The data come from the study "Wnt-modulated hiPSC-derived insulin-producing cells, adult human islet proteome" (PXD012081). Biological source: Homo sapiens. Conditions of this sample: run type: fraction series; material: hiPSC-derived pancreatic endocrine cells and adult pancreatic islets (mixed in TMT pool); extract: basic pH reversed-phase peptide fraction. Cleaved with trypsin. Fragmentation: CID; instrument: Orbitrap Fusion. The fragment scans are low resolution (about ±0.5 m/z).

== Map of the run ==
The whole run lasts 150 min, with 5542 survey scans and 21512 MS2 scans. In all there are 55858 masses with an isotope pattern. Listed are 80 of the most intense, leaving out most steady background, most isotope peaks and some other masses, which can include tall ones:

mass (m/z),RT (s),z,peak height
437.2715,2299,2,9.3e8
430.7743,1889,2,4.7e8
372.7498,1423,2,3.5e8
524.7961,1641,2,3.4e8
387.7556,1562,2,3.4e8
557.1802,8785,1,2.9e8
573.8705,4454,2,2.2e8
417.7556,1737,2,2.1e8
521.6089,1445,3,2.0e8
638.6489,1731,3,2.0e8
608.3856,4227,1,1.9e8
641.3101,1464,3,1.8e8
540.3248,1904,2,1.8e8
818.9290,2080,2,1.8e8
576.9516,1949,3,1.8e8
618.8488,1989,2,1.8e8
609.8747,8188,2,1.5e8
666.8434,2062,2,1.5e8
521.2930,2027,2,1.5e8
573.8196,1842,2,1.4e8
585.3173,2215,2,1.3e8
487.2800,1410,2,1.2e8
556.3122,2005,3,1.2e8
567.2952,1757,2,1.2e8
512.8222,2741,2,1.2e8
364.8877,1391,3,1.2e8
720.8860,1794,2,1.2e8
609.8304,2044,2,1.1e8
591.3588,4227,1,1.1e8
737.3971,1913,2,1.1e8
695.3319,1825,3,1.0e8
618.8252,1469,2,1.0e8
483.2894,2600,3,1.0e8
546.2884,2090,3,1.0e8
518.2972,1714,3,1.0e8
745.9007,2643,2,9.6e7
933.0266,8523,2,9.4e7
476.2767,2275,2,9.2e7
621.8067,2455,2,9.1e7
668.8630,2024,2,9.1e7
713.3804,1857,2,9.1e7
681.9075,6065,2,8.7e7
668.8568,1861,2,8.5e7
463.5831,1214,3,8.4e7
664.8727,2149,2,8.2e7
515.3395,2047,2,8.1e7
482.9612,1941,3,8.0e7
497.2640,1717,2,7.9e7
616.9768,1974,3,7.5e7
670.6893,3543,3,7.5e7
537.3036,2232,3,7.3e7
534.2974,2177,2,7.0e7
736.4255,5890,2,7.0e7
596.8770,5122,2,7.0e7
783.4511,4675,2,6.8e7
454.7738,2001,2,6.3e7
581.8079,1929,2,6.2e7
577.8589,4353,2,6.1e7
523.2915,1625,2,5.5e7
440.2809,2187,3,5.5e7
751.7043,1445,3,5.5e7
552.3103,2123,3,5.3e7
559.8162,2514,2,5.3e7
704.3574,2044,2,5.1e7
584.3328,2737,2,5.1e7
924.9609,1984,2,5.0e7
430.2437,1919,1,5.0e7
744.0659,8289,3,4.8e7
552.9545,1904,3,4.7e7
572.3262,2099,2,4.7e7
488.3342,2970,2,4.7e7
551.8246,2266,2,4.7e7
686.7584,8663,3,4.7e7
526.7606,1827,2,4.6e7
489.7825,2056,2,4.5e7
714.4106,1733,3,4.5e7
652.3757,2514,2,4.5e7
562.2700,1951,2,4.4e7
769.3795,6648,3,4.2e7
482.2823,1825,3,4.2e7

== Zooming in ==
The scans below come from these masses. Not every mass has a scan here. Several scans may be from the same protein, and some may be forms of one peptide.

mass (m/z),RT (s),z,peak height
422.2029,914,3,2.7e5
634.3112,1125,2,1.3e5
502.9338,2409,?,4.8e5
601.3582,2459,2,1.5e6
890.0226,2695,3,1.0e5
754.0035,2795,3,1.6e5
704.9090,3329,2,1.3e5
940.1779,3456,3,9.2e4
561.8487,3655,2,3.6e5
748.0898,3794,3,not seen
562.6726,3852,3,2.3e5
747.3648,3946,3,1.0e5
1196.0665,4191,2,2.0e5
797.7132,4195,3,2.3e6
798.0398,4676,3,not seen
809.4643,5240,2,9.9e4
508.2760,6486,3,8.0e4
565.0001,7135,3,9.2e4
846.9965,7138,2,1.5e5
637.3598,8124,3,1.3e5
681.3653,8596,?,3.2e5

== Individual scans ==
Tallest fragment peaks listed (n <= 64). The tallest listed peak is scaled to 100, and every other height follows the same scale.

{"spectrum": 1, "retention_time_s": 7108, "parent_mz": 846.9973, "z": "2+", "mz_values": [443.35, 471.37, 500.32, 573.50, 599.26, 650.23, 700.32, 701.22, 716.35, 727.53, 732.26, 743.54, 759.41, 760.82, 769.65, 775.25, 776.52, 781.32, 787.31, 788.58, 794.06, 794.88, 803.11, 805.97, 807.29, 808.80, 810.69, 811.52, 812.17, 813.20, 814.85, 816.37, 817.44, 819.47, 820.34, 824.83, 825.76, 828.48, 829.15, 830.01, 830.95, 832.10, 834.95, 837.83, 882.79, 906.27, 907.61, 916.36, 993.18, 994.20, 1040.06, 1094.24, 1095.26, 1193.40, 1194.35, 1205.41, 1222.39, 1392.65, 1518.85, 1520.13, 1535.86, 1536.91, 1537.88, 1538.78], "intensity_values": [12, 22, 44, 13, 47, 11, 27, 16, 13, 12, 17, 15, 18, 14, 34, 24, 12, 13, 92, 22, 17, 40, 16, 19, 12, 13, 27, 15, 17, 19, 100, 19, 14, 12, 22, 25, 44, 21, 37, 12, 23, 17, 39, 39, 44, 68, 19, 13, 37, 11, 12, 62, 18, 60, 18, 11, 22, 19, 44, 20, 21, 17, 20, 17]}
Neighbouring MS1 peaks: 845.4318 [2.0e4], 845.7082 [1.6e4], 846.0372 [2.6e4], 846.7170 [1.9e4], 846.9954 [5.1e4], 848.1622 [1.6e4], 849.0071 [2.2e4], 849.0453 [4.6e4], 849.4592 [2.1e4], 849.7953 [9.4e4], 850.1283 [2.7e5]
Matched peaks:
y4: 500.32
y8: 906.27
y9 +S: 993.18
y10 +T: 1094.24
y11 +Q: 1222.39
y13 +GL: 1392.65
b3 +[+229.1629]-AGL: 471.37
b5 +QT: 700.32
b6 +S: 787.31
b10: 1193.40
b13 +PLD: 1518.85
a3: 443.35
a6: 759.41
y5 or b4: 599.26
parent-H2O 2+: 837.83
b5 isotope: 701.22
y9 isotope: 994.20
y10 isotope: 1095.26
b10 isotope: 1194.35
Candidate: [+229.1629]-AGLQTSPPIVPLDR
Confidence: 99%

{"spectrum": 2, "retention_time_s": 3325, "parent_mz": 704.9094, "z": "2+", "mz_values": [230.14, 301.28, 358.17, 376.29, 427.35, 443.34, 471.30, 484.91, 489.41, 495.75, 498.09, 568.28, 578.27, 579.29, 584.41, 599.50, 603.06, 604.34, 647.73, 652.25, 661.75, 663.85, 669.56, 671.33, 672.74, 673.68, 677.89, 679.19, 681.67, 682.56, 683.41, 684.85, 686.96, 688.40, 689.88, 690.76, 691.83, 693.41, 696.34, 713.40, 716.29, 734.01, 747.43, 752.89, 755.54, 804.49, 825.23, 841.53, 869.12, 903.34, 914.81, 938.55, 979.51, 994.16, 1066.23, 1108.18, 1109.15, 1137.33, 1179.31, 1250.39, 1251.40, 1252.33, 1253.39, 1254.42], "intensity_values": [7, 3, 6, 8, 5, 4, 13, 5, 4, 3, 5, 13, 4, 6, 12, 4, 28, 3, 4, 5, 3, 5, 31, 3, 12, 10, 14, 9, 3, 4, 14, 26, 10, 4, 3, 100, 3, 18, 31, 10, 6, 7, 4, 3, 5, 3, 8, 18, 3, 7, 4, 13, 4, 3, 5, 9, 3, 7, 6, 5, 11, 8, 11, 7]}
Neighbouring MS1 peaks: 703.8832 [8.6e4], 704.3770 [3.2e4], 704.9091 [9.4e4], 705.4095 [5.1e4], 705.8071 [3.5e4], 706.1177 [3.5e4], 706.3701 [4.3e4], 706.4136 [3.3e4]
Matched peaks:
y6: 568.28
y7 +Q: 696.34
b1 +[+229.1629]-A: 301.28
b2 +G: 358.17
b4 +LL: 584.41
b5 +E: 713.40
b6 +Q: 841.53
a3: 443.34
y5 or b3: 471.30
b7 or y9: 938.55
Candidate: [+229.1629]-AGLLEQPGAAPR
Confidence: 99%

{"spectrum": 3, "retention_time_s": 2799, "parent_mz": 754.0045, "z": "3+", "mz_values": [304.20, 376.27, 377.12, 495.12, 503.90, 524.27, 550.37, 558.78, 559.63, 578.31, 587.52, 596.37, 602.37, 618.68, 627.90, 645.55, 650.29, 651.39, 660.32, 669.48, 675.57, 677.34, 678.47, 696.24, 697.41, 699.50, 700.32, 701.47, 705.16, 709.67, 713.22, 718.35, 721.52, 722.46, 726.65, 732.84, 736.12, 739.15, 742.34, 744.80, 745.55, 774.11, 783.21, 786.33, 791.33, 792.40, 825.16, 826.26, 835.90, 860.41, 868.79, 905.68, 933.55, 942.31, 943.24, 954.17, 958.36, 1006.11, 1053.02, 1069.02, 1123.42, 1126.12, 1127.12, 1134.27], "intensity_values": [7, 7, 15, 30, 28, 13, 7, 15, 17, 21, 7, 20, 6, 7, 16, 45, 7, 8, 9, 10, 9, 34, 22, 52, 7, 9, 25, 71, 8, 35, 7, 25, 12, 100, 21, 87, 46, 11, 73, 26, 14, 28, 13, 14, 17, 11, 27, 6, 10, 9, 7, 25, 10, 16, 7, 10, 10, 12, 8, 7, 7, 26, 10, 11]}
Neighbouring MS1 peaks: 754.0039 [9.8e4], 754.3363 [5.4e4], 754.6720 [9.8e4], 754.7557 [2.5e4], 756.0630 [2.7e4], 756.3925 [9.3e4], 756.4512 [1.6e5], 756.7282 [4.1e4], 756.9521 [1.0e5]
Matched peaks:
y3 +SDR: 377.12
y4 +F: 524.27
y6 +N[+0.9840]G: 696.24
y7 +E: 825.16
y11 2+: 627.90
b3 +[+229.1629]-NSF: 578.31
b4 +V: 677.34
b5 +N: 791.33
b9 2+: 596.37
b11 2+ +DE: 718.35
b14 2+ +EN[+0.9840]G: 868.79
b15 2+ +F: 942.31
y11-H2O 2+: 618.68
b4-NH3: 660.32
b15-H2O 2+: 933.55
a3: 550.37
y6 isotope: 697.41
y7 isotope: 826.26
Candidate: [+229.1629]-NSFVNNTQGDEEN[+0.9840]GFSDR
Confidence: 95%

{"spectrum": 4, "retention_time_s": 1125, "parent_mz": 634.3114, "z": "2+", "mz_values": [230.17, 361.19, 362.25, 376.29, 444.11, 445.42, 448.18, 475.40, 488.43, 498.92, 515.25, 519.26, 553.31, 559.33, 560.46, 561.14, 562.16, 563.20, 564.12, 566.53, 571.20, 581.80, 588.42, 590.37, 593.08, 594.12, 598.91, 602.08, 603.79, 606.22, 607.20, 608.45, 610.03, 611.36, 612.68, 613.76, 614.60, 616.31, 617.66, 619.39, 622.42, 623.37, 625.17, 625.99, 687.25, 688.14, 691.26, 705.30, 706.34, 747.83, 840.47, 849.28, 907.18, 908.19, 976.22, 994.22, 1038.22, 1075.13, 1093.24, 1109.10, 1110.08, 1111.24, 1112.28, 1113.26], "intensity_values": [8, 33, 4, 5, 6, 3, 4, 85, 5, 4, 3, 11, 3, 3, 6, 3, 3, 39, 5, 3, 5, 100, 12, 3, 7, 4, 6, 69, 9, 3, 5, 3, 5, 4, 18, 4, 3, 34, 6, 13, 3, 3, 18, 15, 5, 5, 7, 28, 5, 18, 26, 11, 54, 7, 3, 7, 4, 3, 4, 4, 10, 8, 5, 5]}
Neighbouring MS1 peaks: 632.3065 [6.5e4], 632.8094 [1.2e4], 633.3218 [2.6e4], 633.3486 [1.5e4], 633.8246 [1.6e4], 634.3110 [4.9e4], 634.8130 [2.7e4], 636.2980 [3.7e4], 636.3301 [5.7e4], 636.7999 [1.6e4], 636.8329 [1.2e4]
Matched peaks:
y6: 705.30
b2 +[+229.1629]-MS: 448.18
b3 +D: 563.20
b4 +Q: 691.26
y6-H2O: 687.25
y3 or b1: 361.19
y8 or b6: 907.18
parent-H2O 2+: 625.17
b3 isotope: 564.12
y6 isotope: 706.34
Candidate: [+229.1629]-MSDQTDSVR
Confidence: 99%

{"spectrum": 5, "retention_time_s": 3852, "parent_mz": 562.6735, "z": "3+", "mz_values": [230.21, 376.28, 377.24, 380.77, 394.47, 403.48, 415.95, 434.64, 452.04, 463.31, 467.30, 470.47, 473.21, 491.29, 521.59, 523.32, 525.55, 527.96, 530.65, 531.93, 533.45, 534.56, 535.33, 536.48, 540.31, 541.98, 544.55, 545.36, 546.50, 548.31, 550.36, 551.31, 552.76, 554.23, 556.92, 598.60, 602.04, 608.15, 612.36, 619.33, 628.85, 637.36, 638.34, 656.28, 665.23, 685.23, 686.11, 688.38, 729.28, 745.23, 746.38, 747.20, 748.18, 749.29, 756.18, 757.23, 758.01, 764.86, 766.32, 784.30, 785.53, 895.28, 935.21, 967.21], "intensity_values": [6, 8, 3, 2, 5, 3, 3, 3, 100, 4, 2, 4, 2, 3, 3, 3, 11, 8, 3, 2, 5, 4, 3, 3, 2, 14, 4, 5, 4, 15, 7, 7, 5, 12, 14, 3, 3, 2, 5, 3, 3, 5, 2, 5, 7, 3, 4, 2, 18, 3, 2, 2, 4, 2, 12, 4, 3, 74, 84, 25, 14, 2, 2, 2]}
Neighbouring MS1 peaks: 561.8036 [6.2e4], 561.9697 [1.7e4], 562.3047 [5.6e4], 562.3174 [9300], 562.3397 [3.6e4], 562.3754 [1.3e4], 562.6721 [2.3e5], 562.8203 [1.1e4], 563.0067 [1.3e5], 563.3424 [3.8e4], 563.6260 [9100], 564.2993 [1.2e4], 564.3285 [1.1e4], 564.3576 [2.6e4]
Matched peaks:
y1 +K[+229.1629]: 376.28
y2 +S: 463.31
y3 +S: 550.36
y4 +S: 637.36
y5 +F: 784.30
y7 2+ +K[+229.1629]D: 628.85
b4 2+: 452.04
b5 2+ +F: 525.55
b7 2+ +SS: 612.36
parent-H2O 3+: 556.92
y1 isotope: 377.24
y4 isotope: 638.34
Candidate: [+229.1629]-SLK[+229.1629]DFSSSK[+229.1629]
Confidence: 99%

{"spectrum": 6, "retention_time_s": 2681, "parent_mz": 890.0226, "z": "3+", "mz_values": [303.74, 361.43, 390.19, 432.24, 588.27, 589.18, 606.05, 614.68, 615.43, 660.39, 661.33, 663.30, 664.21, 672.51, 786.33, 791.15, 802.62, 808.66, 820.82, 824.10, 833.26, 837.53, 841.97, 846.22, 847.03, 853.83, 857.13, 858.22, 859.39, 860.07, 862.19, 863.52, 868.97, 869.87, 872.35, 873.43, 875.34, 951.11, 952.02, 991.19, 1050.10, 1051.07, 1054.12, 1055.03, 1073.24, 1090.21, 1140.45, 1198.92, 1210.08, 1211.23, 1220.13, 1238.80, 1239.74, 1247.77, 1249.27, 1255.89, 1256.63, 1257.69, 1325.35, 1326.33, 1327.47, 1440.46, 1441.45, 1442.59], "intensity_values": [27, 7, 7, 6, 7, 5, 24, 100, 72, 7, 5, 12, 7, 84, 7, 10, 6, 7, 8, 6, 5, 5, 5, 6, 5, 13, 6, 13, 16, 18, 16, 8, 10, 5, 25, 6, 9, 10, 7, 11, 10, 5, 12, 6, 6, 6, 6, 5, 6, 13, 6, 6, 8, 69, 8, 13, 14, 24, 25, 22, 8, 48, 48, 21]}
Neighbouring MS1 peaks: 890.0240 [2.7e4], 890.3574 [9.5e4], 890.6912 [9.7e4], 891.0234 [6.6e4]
Matched peaks:
y4: 606.05
y4 2+: 303.74
y10 2+: 614.68
y11 2+ +D: 672.51
y14 2+ +VC[+57.0215]D: 859.39
y18 2+: 1090.21
b1 +[+229.1629]-C[+57.0215]: 390.19
b5: 791.15
b6 +C[+57.0215]: 951.11
b7 +V: 1050.10
b9 +C[+57.0215]D: 1325.35
b10 +D: 1440.46
b19 2+: 1247.77
y8-NH3: 991.19
y10-NH3: 1211.23
b13-H2O 2+: 872.35
y11-H2O 2+ or b9 2+: 663.30
b6 isotope: 952.02
b7 isotope: 1051.07
b9 isotope: 1326.33
b10 isotope: 1441.45
Candidate: [+229.1629]-C[+57.0215]VNGMC[+57.0215]VC[+57.0215]DDGYTGEDC[+57.0215]RDR
Confidence: 99%

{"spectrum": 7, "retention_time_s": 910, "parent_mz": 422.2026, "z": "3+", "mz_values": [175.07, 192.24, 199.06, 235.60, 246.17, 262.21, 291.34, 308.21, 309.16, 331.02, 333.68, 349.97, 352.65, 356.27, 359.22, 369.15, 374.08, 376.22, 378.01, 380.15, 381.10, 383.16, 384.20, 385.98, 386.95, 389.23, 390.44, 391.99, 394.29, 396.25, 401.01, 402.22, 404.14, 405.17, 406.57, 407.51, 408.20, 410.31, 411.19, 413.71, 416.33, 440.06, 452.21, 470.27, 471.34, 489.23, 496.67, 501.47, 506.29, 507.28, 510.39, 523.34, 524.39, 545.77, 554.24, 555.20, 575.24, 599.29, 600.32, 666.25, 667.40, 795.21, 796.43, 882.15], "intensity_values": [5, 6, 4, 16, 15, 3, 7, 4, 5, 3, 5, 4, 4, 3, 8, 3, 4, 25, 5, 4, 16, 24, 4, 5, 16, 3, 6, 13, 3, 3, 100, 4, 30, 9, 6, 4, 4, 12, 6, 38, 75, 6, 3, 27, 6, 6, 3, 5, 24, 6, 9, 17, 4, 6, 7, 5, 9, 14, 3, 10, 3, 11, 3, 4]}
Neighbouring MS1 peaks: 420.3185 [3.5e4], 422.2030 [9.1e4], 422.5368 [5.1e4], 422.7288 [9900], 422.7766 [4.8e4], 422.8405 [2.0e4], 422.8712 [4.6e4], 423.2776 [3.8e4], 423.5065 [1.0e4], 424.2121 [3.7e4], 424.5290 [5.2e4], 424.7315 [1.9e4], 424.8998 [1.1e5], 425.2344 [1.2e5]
Matched peaks:
y1 +R: 175.07
y2 +A: 246.17
y3 +H: 383.16
y4 +S: 470.27
y4 2+: 235.60
y5 +E: 599.29
y6 2+ +C[+57.0215]: 380.15
b1 +[+229.1629]-E: 359.22
b2 +F: 506.29
b3 +C[+57.0215]: 666.25
b4 +E: 795.21
b6 2+ +SH: 510.39
b7 2+ +A: 545.77
parent-H2O 3+: 416.33
y3 isotope: 384.20
y4 isotope: 471.34
b2 isotope: 507.28
y5 isotope: 600.32
b3 isotope: 667.40
Candidate: [+229.1629]-EFC[+57.0215]ESHAR
Confidence: 99%

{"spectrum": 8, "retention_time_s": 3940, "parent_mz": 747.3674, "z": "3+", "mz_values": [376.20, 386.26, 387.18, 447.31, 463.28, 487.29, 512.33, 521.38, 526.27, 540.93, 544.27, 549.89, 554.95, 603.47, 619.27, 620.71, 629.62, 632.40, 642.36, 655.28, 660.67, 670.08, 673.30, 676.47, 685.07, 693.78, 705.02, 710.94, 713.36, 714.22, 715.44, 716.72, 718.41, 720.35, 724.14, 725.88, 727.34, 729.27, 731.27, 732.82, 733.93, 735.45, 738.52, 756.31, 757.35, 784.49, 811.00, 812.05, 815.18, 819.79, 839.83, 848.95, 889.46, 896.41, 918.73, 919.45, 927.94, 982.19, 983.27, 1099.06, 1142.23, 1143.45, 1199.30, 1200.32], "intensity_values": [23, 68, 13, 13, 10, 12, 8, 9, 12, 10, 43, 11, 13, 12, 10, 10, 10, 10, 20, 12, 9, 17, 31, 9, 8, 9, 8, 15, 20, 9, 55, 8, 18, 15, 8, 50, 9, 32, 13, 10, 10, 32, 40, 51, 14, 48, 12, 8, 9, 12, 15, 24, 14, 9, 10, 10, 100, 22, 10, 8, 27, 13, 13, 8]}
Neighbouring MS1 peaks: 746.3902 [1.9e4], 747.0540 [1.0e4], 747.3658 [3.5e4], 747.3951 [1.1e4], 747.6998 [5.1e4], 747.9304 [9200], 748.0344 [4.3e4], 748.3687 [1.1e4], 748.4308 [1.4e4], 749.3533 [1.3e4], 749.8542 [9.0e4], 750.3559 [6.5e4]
Matched peaks:
y4: 386.26
y5 +T: 487.29
y6 +G: 544.27
y7 +E: 673.30
y9 +AA: 815.18
y11 2+ +PE: 521.38
y12 2+ +G: 549.89
y13 2+ +C[+57.0215]: 629.62
b4: 642.36
b5 +N: 756.31
b11 2+: 713.36
b13 2+ +AA: 784.49
b14 2+ +E: 848.95
b16 2+ +GT: 927.94
y6-H2O: 526.27
y7-H2O: 655.28
y8-NH3: 727.34
y4 isotope: 387.18
b5 isotope: 757.35
Candidate: [+229.1629]-VALENPEC[+57.0215]GPEAAEGTPGGR
Confidence: 99%

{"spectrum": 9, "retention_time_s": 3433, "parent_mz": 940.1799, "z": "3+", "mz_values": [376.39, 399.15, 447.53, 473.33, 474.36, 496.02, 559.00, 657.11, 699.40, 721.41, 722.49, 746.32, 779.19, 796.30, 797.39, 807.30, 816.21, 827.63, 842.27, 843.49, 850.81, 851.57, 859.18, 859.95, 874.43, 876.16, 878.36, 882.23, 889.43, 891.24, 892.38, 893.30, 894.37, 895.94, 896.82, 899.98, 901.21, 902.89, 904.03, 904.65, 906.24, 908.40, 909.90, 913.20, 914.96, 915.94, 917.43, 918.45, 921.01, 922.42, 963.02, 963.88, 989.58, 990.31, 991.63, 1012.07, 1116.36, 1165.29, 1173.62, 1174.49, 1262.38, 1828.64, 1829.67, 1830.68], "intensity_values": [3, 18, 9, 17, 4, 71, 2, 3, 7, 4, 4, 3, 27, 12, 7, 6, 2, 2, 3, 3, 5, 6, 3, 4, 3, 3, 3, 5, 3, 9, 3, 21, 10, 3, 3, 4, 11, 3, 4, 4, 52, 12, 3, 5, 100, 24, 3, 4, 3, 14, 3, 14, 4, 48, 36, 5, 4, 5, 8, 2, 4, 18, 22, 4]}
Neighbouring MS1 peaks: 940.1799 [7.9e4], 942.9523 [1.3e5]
Matched peaks:
y2 +PK[+229.1629]: 473.33
y5 +PPE: 796.30
y5 2+: 399.15
y6 +P: 893.30
y6 2+: 447.53
y7 +P: 990.31
y7 2+: 496.02
y10 +GSQ: 1262.38
b9 2+: 721.41
b11 2+ +DG: 807.30
b12 2+ +S: 850.81
b13 +Q: 1828.64
b13 2+: 914.96
b14 2+ +P: 963.88
b15 2+ +P: 1012.07
b18 2+ +PPE: 1173.62
y15-H2O 2+: 878.36
b10 2+ or y5-NH3: 779.19
b13-H2O 2+ or b13-NH3 2+: 906.24
y2 isotope: 474.36
y5 isotope: 797.39
y6 isotope: 894.37
b13 isotope: 1829.67
Candidate: [+229.1629]-K[+229.1629]EEAEAPVEDGSQPPPPEPK[+229.1629]
Confidence: 90%

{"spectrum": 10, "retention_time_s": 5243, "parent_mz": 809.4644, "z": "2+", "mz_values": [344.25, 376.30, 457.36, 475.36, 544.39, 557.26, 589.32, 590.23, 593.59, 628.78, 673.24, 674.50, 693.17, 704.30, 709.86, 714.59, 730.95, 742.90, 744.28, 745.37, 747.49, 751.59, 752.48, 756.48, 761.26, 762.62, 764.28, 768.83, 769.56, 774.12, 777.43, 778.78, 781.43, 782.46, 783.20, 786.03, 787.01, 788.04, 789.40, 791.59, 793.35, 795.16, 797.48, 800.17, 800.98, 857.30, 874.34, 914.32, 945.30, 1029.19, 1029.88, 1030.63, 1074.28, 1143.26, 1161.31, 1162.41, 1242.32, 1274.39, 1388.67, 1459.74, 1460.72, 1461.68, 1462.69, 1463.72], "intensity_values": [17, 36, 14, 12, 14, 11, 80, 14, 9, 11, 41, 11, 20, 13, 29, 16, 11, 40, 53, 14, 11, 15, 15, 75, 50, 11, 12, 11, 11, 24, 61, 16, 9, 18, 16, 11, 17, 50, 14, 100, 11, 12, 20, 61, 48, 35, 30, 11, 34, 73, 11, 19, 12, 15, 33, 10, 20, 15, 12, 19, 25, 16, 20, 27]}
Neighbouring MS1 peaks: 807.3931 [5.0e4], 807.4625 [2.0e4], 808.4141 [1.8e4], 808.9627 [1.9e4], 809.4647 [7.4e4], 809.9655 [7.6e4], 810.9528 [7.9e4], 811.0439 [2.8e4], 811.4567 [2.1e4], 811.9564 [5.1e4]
Matched peaks:
y1 +K[+229.1629]: 376.30
y2 +V: 475.36
y3 +N: 589.32
y4 +D: 704.30
y5 +G: 761.26
y6 +L: 874.34
y7 +A: 945.30
y8 +E: 1074.28
y9 +S: 1161.31
y10 +L: 1274.39
b1 +[+229.1629]-N: 344.25
b3 +LS: 544.39
b4 +E: 673.24
b5 +A: 744.28
b6 +L: 857.30
b7 +G: 914.32
b8 +D: 1029.19
b10 +NV: 1242.32
b2 or y2-H2O: 457.36
parent-H2O 2+: 800.17
y3 isotope: 590.23
b5 isotope: 745.37
y9 isotope: 1162.41
Candidate: [+229.1629]-NLSEALGDNVK[+229.1629]
Confidence: 99%

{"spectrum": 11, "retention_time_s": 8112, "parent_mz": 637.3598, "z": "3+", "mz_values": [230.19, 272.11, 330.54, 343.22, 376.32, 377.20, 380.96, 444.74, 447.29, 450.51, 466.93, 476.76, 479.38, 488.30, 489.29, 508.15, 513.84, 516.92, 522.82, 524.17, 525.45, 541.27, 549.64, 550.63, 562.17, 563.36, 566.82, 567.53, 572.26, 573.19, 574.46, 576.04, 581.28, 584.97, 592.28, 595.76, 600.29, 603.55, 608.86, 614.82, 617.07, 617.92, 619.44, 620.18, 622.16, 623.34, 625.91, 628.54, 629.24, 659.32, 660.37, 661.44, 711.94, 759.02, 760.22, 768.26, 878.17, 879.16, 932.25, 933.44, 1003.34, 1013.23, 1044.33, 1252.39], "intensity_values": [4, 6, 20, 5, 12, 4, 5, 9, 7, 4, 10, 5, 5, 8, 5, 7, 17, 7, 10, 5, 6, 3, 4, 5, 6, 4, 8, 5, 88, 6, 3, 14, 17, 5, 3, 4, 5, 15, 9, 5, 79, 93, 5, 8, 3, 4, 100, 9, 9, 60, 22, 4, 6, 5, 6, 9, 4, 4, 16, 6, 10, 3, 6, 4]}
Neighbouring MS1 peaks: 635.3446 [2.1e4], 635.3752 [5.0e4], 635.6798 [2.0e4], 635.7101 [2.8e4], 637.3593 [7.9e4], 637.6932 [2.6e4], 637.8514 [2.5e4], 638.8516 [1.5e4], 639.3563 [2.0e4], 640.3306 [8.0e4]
Matched peaks:
y1 +K[+229.1629]: 376.32
y2 +A: 447.29
y4 +PD: 659.32
y4 2+: 330.54
y8 2+: 488.30
b9 2+: 525.45
b10 2+ +T: 576.04
b11 2+ +T: 625.91
b14 2+ +PDA: 768.26
y10-H2O 2+: 581.28
b4-H2O: 600.29
y1 isotope: 377.20
y4 isotope: 660.37
Candidate: [+229.1629]-TISSLFGGGTTPDAK[+229.1629]
Confidence: 99%

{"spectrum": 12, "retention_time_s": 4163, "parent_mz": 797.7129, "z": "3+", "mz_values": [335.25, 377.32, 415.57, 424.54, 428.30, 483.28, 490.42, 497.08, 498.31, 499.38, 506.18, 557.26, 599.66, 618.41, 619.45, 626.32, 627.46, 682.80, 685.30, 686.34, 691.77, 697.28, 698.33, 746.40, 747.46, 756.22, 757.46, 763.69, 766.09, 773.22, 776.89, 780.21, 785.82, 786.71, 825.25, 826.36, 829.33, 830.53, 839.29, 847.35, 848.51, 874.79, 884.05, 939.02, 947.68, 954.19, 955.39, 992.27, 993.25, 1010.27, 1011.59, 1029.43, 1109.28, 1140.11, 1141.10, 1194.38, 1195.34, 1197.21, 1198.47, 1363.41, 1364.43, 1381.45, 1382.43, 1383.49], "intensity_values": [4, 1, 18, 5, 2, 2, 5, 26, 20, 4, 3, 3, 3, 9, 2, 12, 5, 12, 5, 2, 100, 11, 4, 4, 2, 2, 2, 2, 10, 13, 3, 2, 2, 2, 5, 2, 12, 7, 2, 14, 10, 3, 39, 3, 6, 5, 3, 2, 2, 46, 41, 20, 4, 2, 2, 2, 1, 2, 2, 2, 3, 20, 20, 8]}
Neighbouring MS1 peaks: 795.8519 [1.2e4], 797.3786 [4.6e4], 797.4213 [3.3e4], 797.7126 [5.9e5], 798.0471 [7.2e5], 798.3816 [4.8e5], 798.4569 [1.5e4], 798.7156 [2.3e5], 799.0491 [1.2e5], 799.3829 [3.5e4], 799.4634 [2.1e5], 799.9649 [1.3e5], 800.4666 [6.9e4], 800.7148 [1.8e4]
Matched peaks:
y2 +C[+57.0215]R: 335.25
y5 +AQY: 697.28
y6 +Q: 825.25
y7 +E: 954.19
y12: 1381.45
y12 2+: 691.77
y13 2+ +Y: 773.22
b2 +[+229.1629]-FI: 490.42
b3 +Q: 618.41
b4 +Q: 746.40
b5 +T: 847.35
b6 +Y: 1010.27
b15 2+: 947.68
b16 2+ +Y: 1029.43
b17 2+ +C[+57.0215]: 1109.28
b5-H2O: 829.33
y4 or b9 2+: 626.32
b3 isotope: 619.45
y5 isotope: 698.33
b4 isotope: 747.46
y6 isotope: 826.36
y12 isotope: 1382.43
Candidate: [+229.1629]-FIQQTYPSGGEEQAQYC[+57.0215]R
Confidence: 99%

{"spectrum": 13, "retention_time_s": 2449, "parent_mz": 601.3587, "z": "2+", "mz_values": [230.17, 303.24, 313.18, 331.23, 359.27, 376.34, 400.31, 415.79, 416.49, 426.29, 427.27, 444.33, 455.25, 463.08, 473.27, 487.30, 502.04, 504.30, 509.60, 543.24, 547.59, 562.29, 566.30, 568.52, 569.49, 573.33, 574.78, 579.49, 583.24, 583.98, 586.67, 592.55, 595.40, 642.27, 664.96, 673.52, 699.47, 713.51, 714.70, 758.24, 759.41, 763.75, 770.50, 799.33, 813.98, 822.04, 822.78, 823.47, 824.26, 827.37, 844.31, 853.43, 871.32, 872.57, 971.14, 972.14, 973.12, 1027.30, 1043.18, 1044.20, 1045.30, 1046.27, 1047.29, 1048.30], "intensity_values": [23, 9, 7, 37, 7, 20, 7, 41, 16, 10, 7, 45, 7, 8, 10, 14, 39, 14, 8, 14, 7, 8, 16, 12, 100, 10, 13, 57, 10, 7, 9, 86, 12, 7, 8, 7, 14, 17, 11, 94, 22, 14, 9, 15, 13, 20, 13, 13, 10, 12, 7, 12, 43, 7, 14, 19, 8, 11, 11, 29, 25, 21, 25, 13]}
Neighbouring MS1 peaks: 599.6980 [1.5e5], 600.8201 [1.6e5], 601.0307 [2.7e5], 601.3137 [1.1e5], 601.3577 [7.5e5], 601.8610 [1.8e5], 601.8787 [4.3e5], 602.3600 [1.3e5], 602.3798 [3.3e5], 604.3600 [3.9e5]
Matched peaks:
y8: 758.24
y9 +L: 871.32
b2 +[+229.1629]-TL: 444.33
b4 +PT: 642.27
b5 +A: 713.51
b6 +G: 770.50
y3-H2O: 313.18
b2-H2O: 426.29
a1: 303.24
a2: 416.49
y3 or b1: 331.23
b7-H2O or y9-H2O: 853.43
parent-H2O 2+: 592.55
y8 isotope: 759.41
Candidate: [+229.1629]-TLPTAGTVGR
Confidence: 99%

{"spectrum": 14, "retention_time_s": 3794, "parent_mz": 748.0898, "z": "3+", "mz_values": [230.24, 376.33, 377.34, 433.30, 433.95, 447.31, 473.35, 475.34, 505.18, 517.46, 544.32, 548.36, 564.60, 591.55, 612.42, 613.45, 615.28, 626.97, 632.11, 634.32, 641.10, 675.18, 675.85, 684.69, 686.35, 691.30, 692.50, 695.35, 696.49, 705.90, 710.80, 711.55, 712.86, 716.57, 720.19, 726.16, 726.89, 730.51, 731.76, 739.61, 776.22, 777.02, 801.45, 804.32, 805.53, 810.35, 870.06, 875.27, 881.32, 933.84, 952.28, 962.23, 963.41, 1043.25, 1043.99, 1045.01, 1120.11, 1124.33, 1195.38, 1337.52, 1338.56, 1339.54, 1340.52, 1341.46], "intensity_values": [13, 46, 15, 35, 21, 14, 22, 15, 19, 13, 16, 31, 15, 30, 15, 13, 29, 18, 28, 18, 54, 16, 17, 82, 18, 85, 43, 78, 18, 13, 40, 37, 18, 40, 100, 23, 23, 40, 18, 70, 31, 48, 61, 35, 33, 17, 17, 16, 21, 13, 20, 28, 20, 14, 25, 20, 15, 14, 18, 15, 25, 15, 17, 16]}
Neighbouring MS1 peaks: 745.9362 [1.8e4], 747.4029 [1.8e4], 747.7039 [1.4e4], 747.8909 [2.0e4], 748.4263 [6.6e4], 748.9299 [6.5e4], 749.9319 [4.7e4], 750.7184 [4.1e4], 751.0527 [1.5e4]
Matched peaks:
y1 +K[+229.1629]: 376.33
y2 +E: 505.18
y3 +E: 634.32
y4 +G: 691.30
y5 +I: 804.32
y6 +A: 875.27
b3 2+ +[+229.1629]-YK[+229.1629]D: 433.30
b6 2+ +TQS: 591.55
b7 2+ +V: 641.10
b8 2+ +S: 684.69
b9 2+ +A: 720.19
b10 2+ +I: 776.22
b13 2+ +GEE: 933.84
b9-H2O 2+: 710.80
y1 isotope: 377.34
y4 isotope: 692.50
Candidate: [+229.1629]-YK[+229.1629]DTQSVSAIGEEK[+229.1629]
Confidence: 99%

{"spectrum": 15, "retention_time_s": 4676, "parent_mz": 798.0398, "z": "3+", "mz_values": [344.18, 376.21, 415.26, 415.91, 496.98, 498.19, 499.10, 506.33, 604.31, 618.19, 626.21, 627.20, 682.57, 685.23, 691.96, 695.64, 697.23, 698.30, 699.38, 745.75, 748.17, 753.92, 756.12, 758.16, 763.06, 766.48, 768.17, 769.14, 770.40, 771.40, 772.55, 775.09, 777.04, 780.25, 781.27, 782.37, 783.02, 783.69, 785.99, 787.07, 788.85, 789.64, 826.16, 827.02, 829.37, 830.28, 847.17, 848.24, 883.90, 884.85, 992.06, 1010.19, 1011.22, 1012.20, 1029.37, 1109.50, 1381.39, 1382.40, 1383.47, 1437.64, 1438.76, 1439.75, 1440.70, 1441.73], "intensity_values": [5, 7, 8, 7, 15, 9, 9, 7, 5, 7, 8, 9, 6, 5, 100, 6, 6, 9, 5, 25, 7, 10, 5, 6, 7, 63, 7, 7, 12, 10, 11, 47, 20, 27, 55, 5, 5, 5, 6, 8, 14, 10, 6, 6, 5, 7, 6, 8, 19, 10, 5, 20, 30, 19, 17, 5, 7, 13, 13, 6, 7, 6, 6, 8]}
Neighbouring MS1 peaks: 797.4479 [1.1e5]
Matched peaks:
y5: 697.23
y6 +Q[+0.9840]: 826.16
y12: 1382.40
y12 2+: 691.96
b3 +[+229.1629]-FIQ: 618.19
b5 +QT: 847.17
b6 +Y: 1010.19
b11: 1437.64
b12 2+ +E: 783.69
b13 2+ +Q[+0.9840]: 848.24
b14 2+ +A: 883.90
b16 2+ +QY: 1029.37
b17 2+ +C[+57.0215]: 1109.50
b5-H2O: 829.37
b5-NH3: 830.28
b12-H2O 2+: 775.09
y12 isotope: 1383.47
Candidate: [+229.1629]-FIQQTYPSGGEEQ[+0.9840]AQYC[+57.0215]R
Confidence: 45%
Also possible: [+229.1629]-FIQQTYPSGGEEQAQ[+0.9840]YC[+57.0215]R - 25%; anything else - 30%
The doubt is over which residue is modified.

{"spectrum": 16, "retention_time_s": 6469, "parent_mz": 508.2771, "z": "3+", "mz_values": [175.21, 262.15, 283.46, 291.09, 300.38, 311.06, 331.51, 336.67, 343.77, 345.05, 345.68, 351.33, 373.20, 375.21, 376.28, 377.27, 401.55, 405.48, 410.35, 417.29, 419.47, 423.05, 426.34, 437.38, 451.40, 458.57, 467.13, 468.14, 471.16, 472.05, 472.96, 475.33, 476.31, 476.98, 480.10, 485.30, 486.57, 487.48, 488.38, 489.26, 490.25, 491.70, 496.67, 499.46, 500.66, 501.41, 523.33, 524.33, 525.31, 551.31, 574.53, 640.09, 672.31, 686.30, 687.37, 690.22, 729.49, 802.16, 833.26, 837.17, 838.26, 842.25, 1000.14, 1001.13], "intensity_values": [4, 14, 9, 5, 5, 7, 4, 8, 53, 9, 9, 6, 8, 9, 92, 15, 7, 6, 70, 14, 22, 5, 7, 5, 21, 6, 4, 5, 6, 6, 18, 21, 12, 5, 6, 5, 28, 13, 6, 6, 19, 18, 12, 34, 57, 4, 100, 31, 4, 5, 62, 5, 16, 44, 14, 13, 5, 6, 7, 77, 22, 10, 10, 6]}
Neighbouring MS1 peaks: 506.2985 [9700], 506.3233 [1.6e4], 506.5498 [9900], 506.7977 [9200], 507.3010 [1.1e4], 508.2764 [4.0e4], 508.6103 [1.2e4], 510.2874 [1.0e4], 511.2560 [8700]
Matched peaks:
y1 +K[+229.1629]: 376.28
y2 +F: 523.33
y2 2+: 262.15
y3 +Y: 686.30
y3 2+: 343.77
y4 +F: 833.26
y4 2+: 417.29
b4: 690.22
b4 2+: 345.68
b5 +F: 837.17
b5 2+: 419.47
b6 2+ +Y: 500.66
b7 2+ +F: 574.53
b4-H2O: 672.31
b4-H2O 2+: 336.67
b5-H2O 2+: 410.35
b6-H2O 2+: 491.70
y1 isotope: 377.27
y2 isotope: 524.33
y3 isotope: 687.37
b5 isotope: 838.26
Candidate: [+229.1629]-VNC[+57.0215]SFYFK[+229.1629]
Confidence: 95%

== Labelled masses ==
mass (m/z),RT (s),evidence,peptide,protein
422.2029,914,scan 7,[+229.1629]-EFC[+57.0215]ESHAR,SH2B1
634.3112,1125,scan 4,[+229.1629]-MSDQTDSVR,BTAF1
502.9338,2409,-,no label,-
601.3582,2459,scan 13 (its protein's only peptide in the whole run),[+229.1629]-TLPTAGTVGR,SETD1A (rests on one peptide)
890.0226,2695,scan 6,[+229.1629]-C[+57.0215]VNGMC[+57.0215]VC[+57.0215]DDGYTGEDC[+57.0215]RDR,TNC
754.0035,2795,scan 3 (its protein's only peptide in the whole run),[+229.1629]-NSFVNNTQGDEEN[+0.9840]GFSDR,ARHGAP5 (rests on one peptide)
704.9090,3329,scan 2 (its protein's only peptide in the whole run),[+229.1629]-AGLLEQPGAAPR,GLTPD2 (rests on one peptide)
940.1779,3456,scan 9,[+229.1629]-K[+229.1629]EEAEAPVEDGSQPPPPEPK[+229.1629],HYOU1
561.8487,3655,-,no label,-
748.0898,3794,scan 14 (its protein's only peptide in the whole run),[+229.1629]-YK[+229.1629]DTQSVSAIGEEK[+229.1629],RBM28 (rests on one peptide)
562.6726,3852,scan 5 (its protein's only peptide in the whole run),[+229.1629]-SLK[+229.1629]DFSSSK[+229.1629],STXBP1 (rests on one peptide)
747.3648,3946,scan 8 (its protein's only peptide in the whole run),[+229.1629]-VALENPEC[+57.0215]GPEAAEGTPGGR,R3HDM4 (rests on one peptide)
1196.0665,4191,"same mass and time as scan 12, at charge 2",[+229.1629]-FIQQTYPSGGEEQAQYC[+57.0215]R,PDCD6IP
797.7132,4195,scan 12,[+229.1629]-FIQQTYPSGGEEQAQYC[+57.0215]R,PDCD6IP
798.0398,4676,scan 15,[+229.1629]-FIQQTYPSGGEEQ[+0.9840]AQYC[+57.0215]R (only a guess),"PDCD6IP, if the peptide is right"
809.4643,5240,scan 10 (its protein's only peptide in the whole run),[+229.1629]-NLSEALGDNVK[+229.1629],TADA1 (rests on one peptide)
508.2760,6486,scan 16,[+229.1629]-VNC[+57.0215]SFYFK[+229.1629],U2AF1 (or a close relative)
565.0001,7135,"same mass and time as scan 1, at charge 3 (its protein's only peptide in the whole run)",[+229.1629]-AGLQTSPPIVPLDR,PEX16 (rests on one peptide)
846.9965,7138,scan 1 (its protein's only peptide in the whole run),[+229.1629]-AGLQTSPPIVPLDR,PEX16 (rests on one peptide)
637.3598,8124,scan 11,[+229.1629]-TISSLFGGGTTPDAK[+229.1629],HYOU1
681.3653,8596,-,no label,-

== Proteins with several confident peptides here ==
- Scans 9 and 11: 2 peptides of Hypoxia up-regulated protein 1 (HYOU1, Q9Y4L1). These scans cover residues 580-594 and 623-642 of its 999 residues.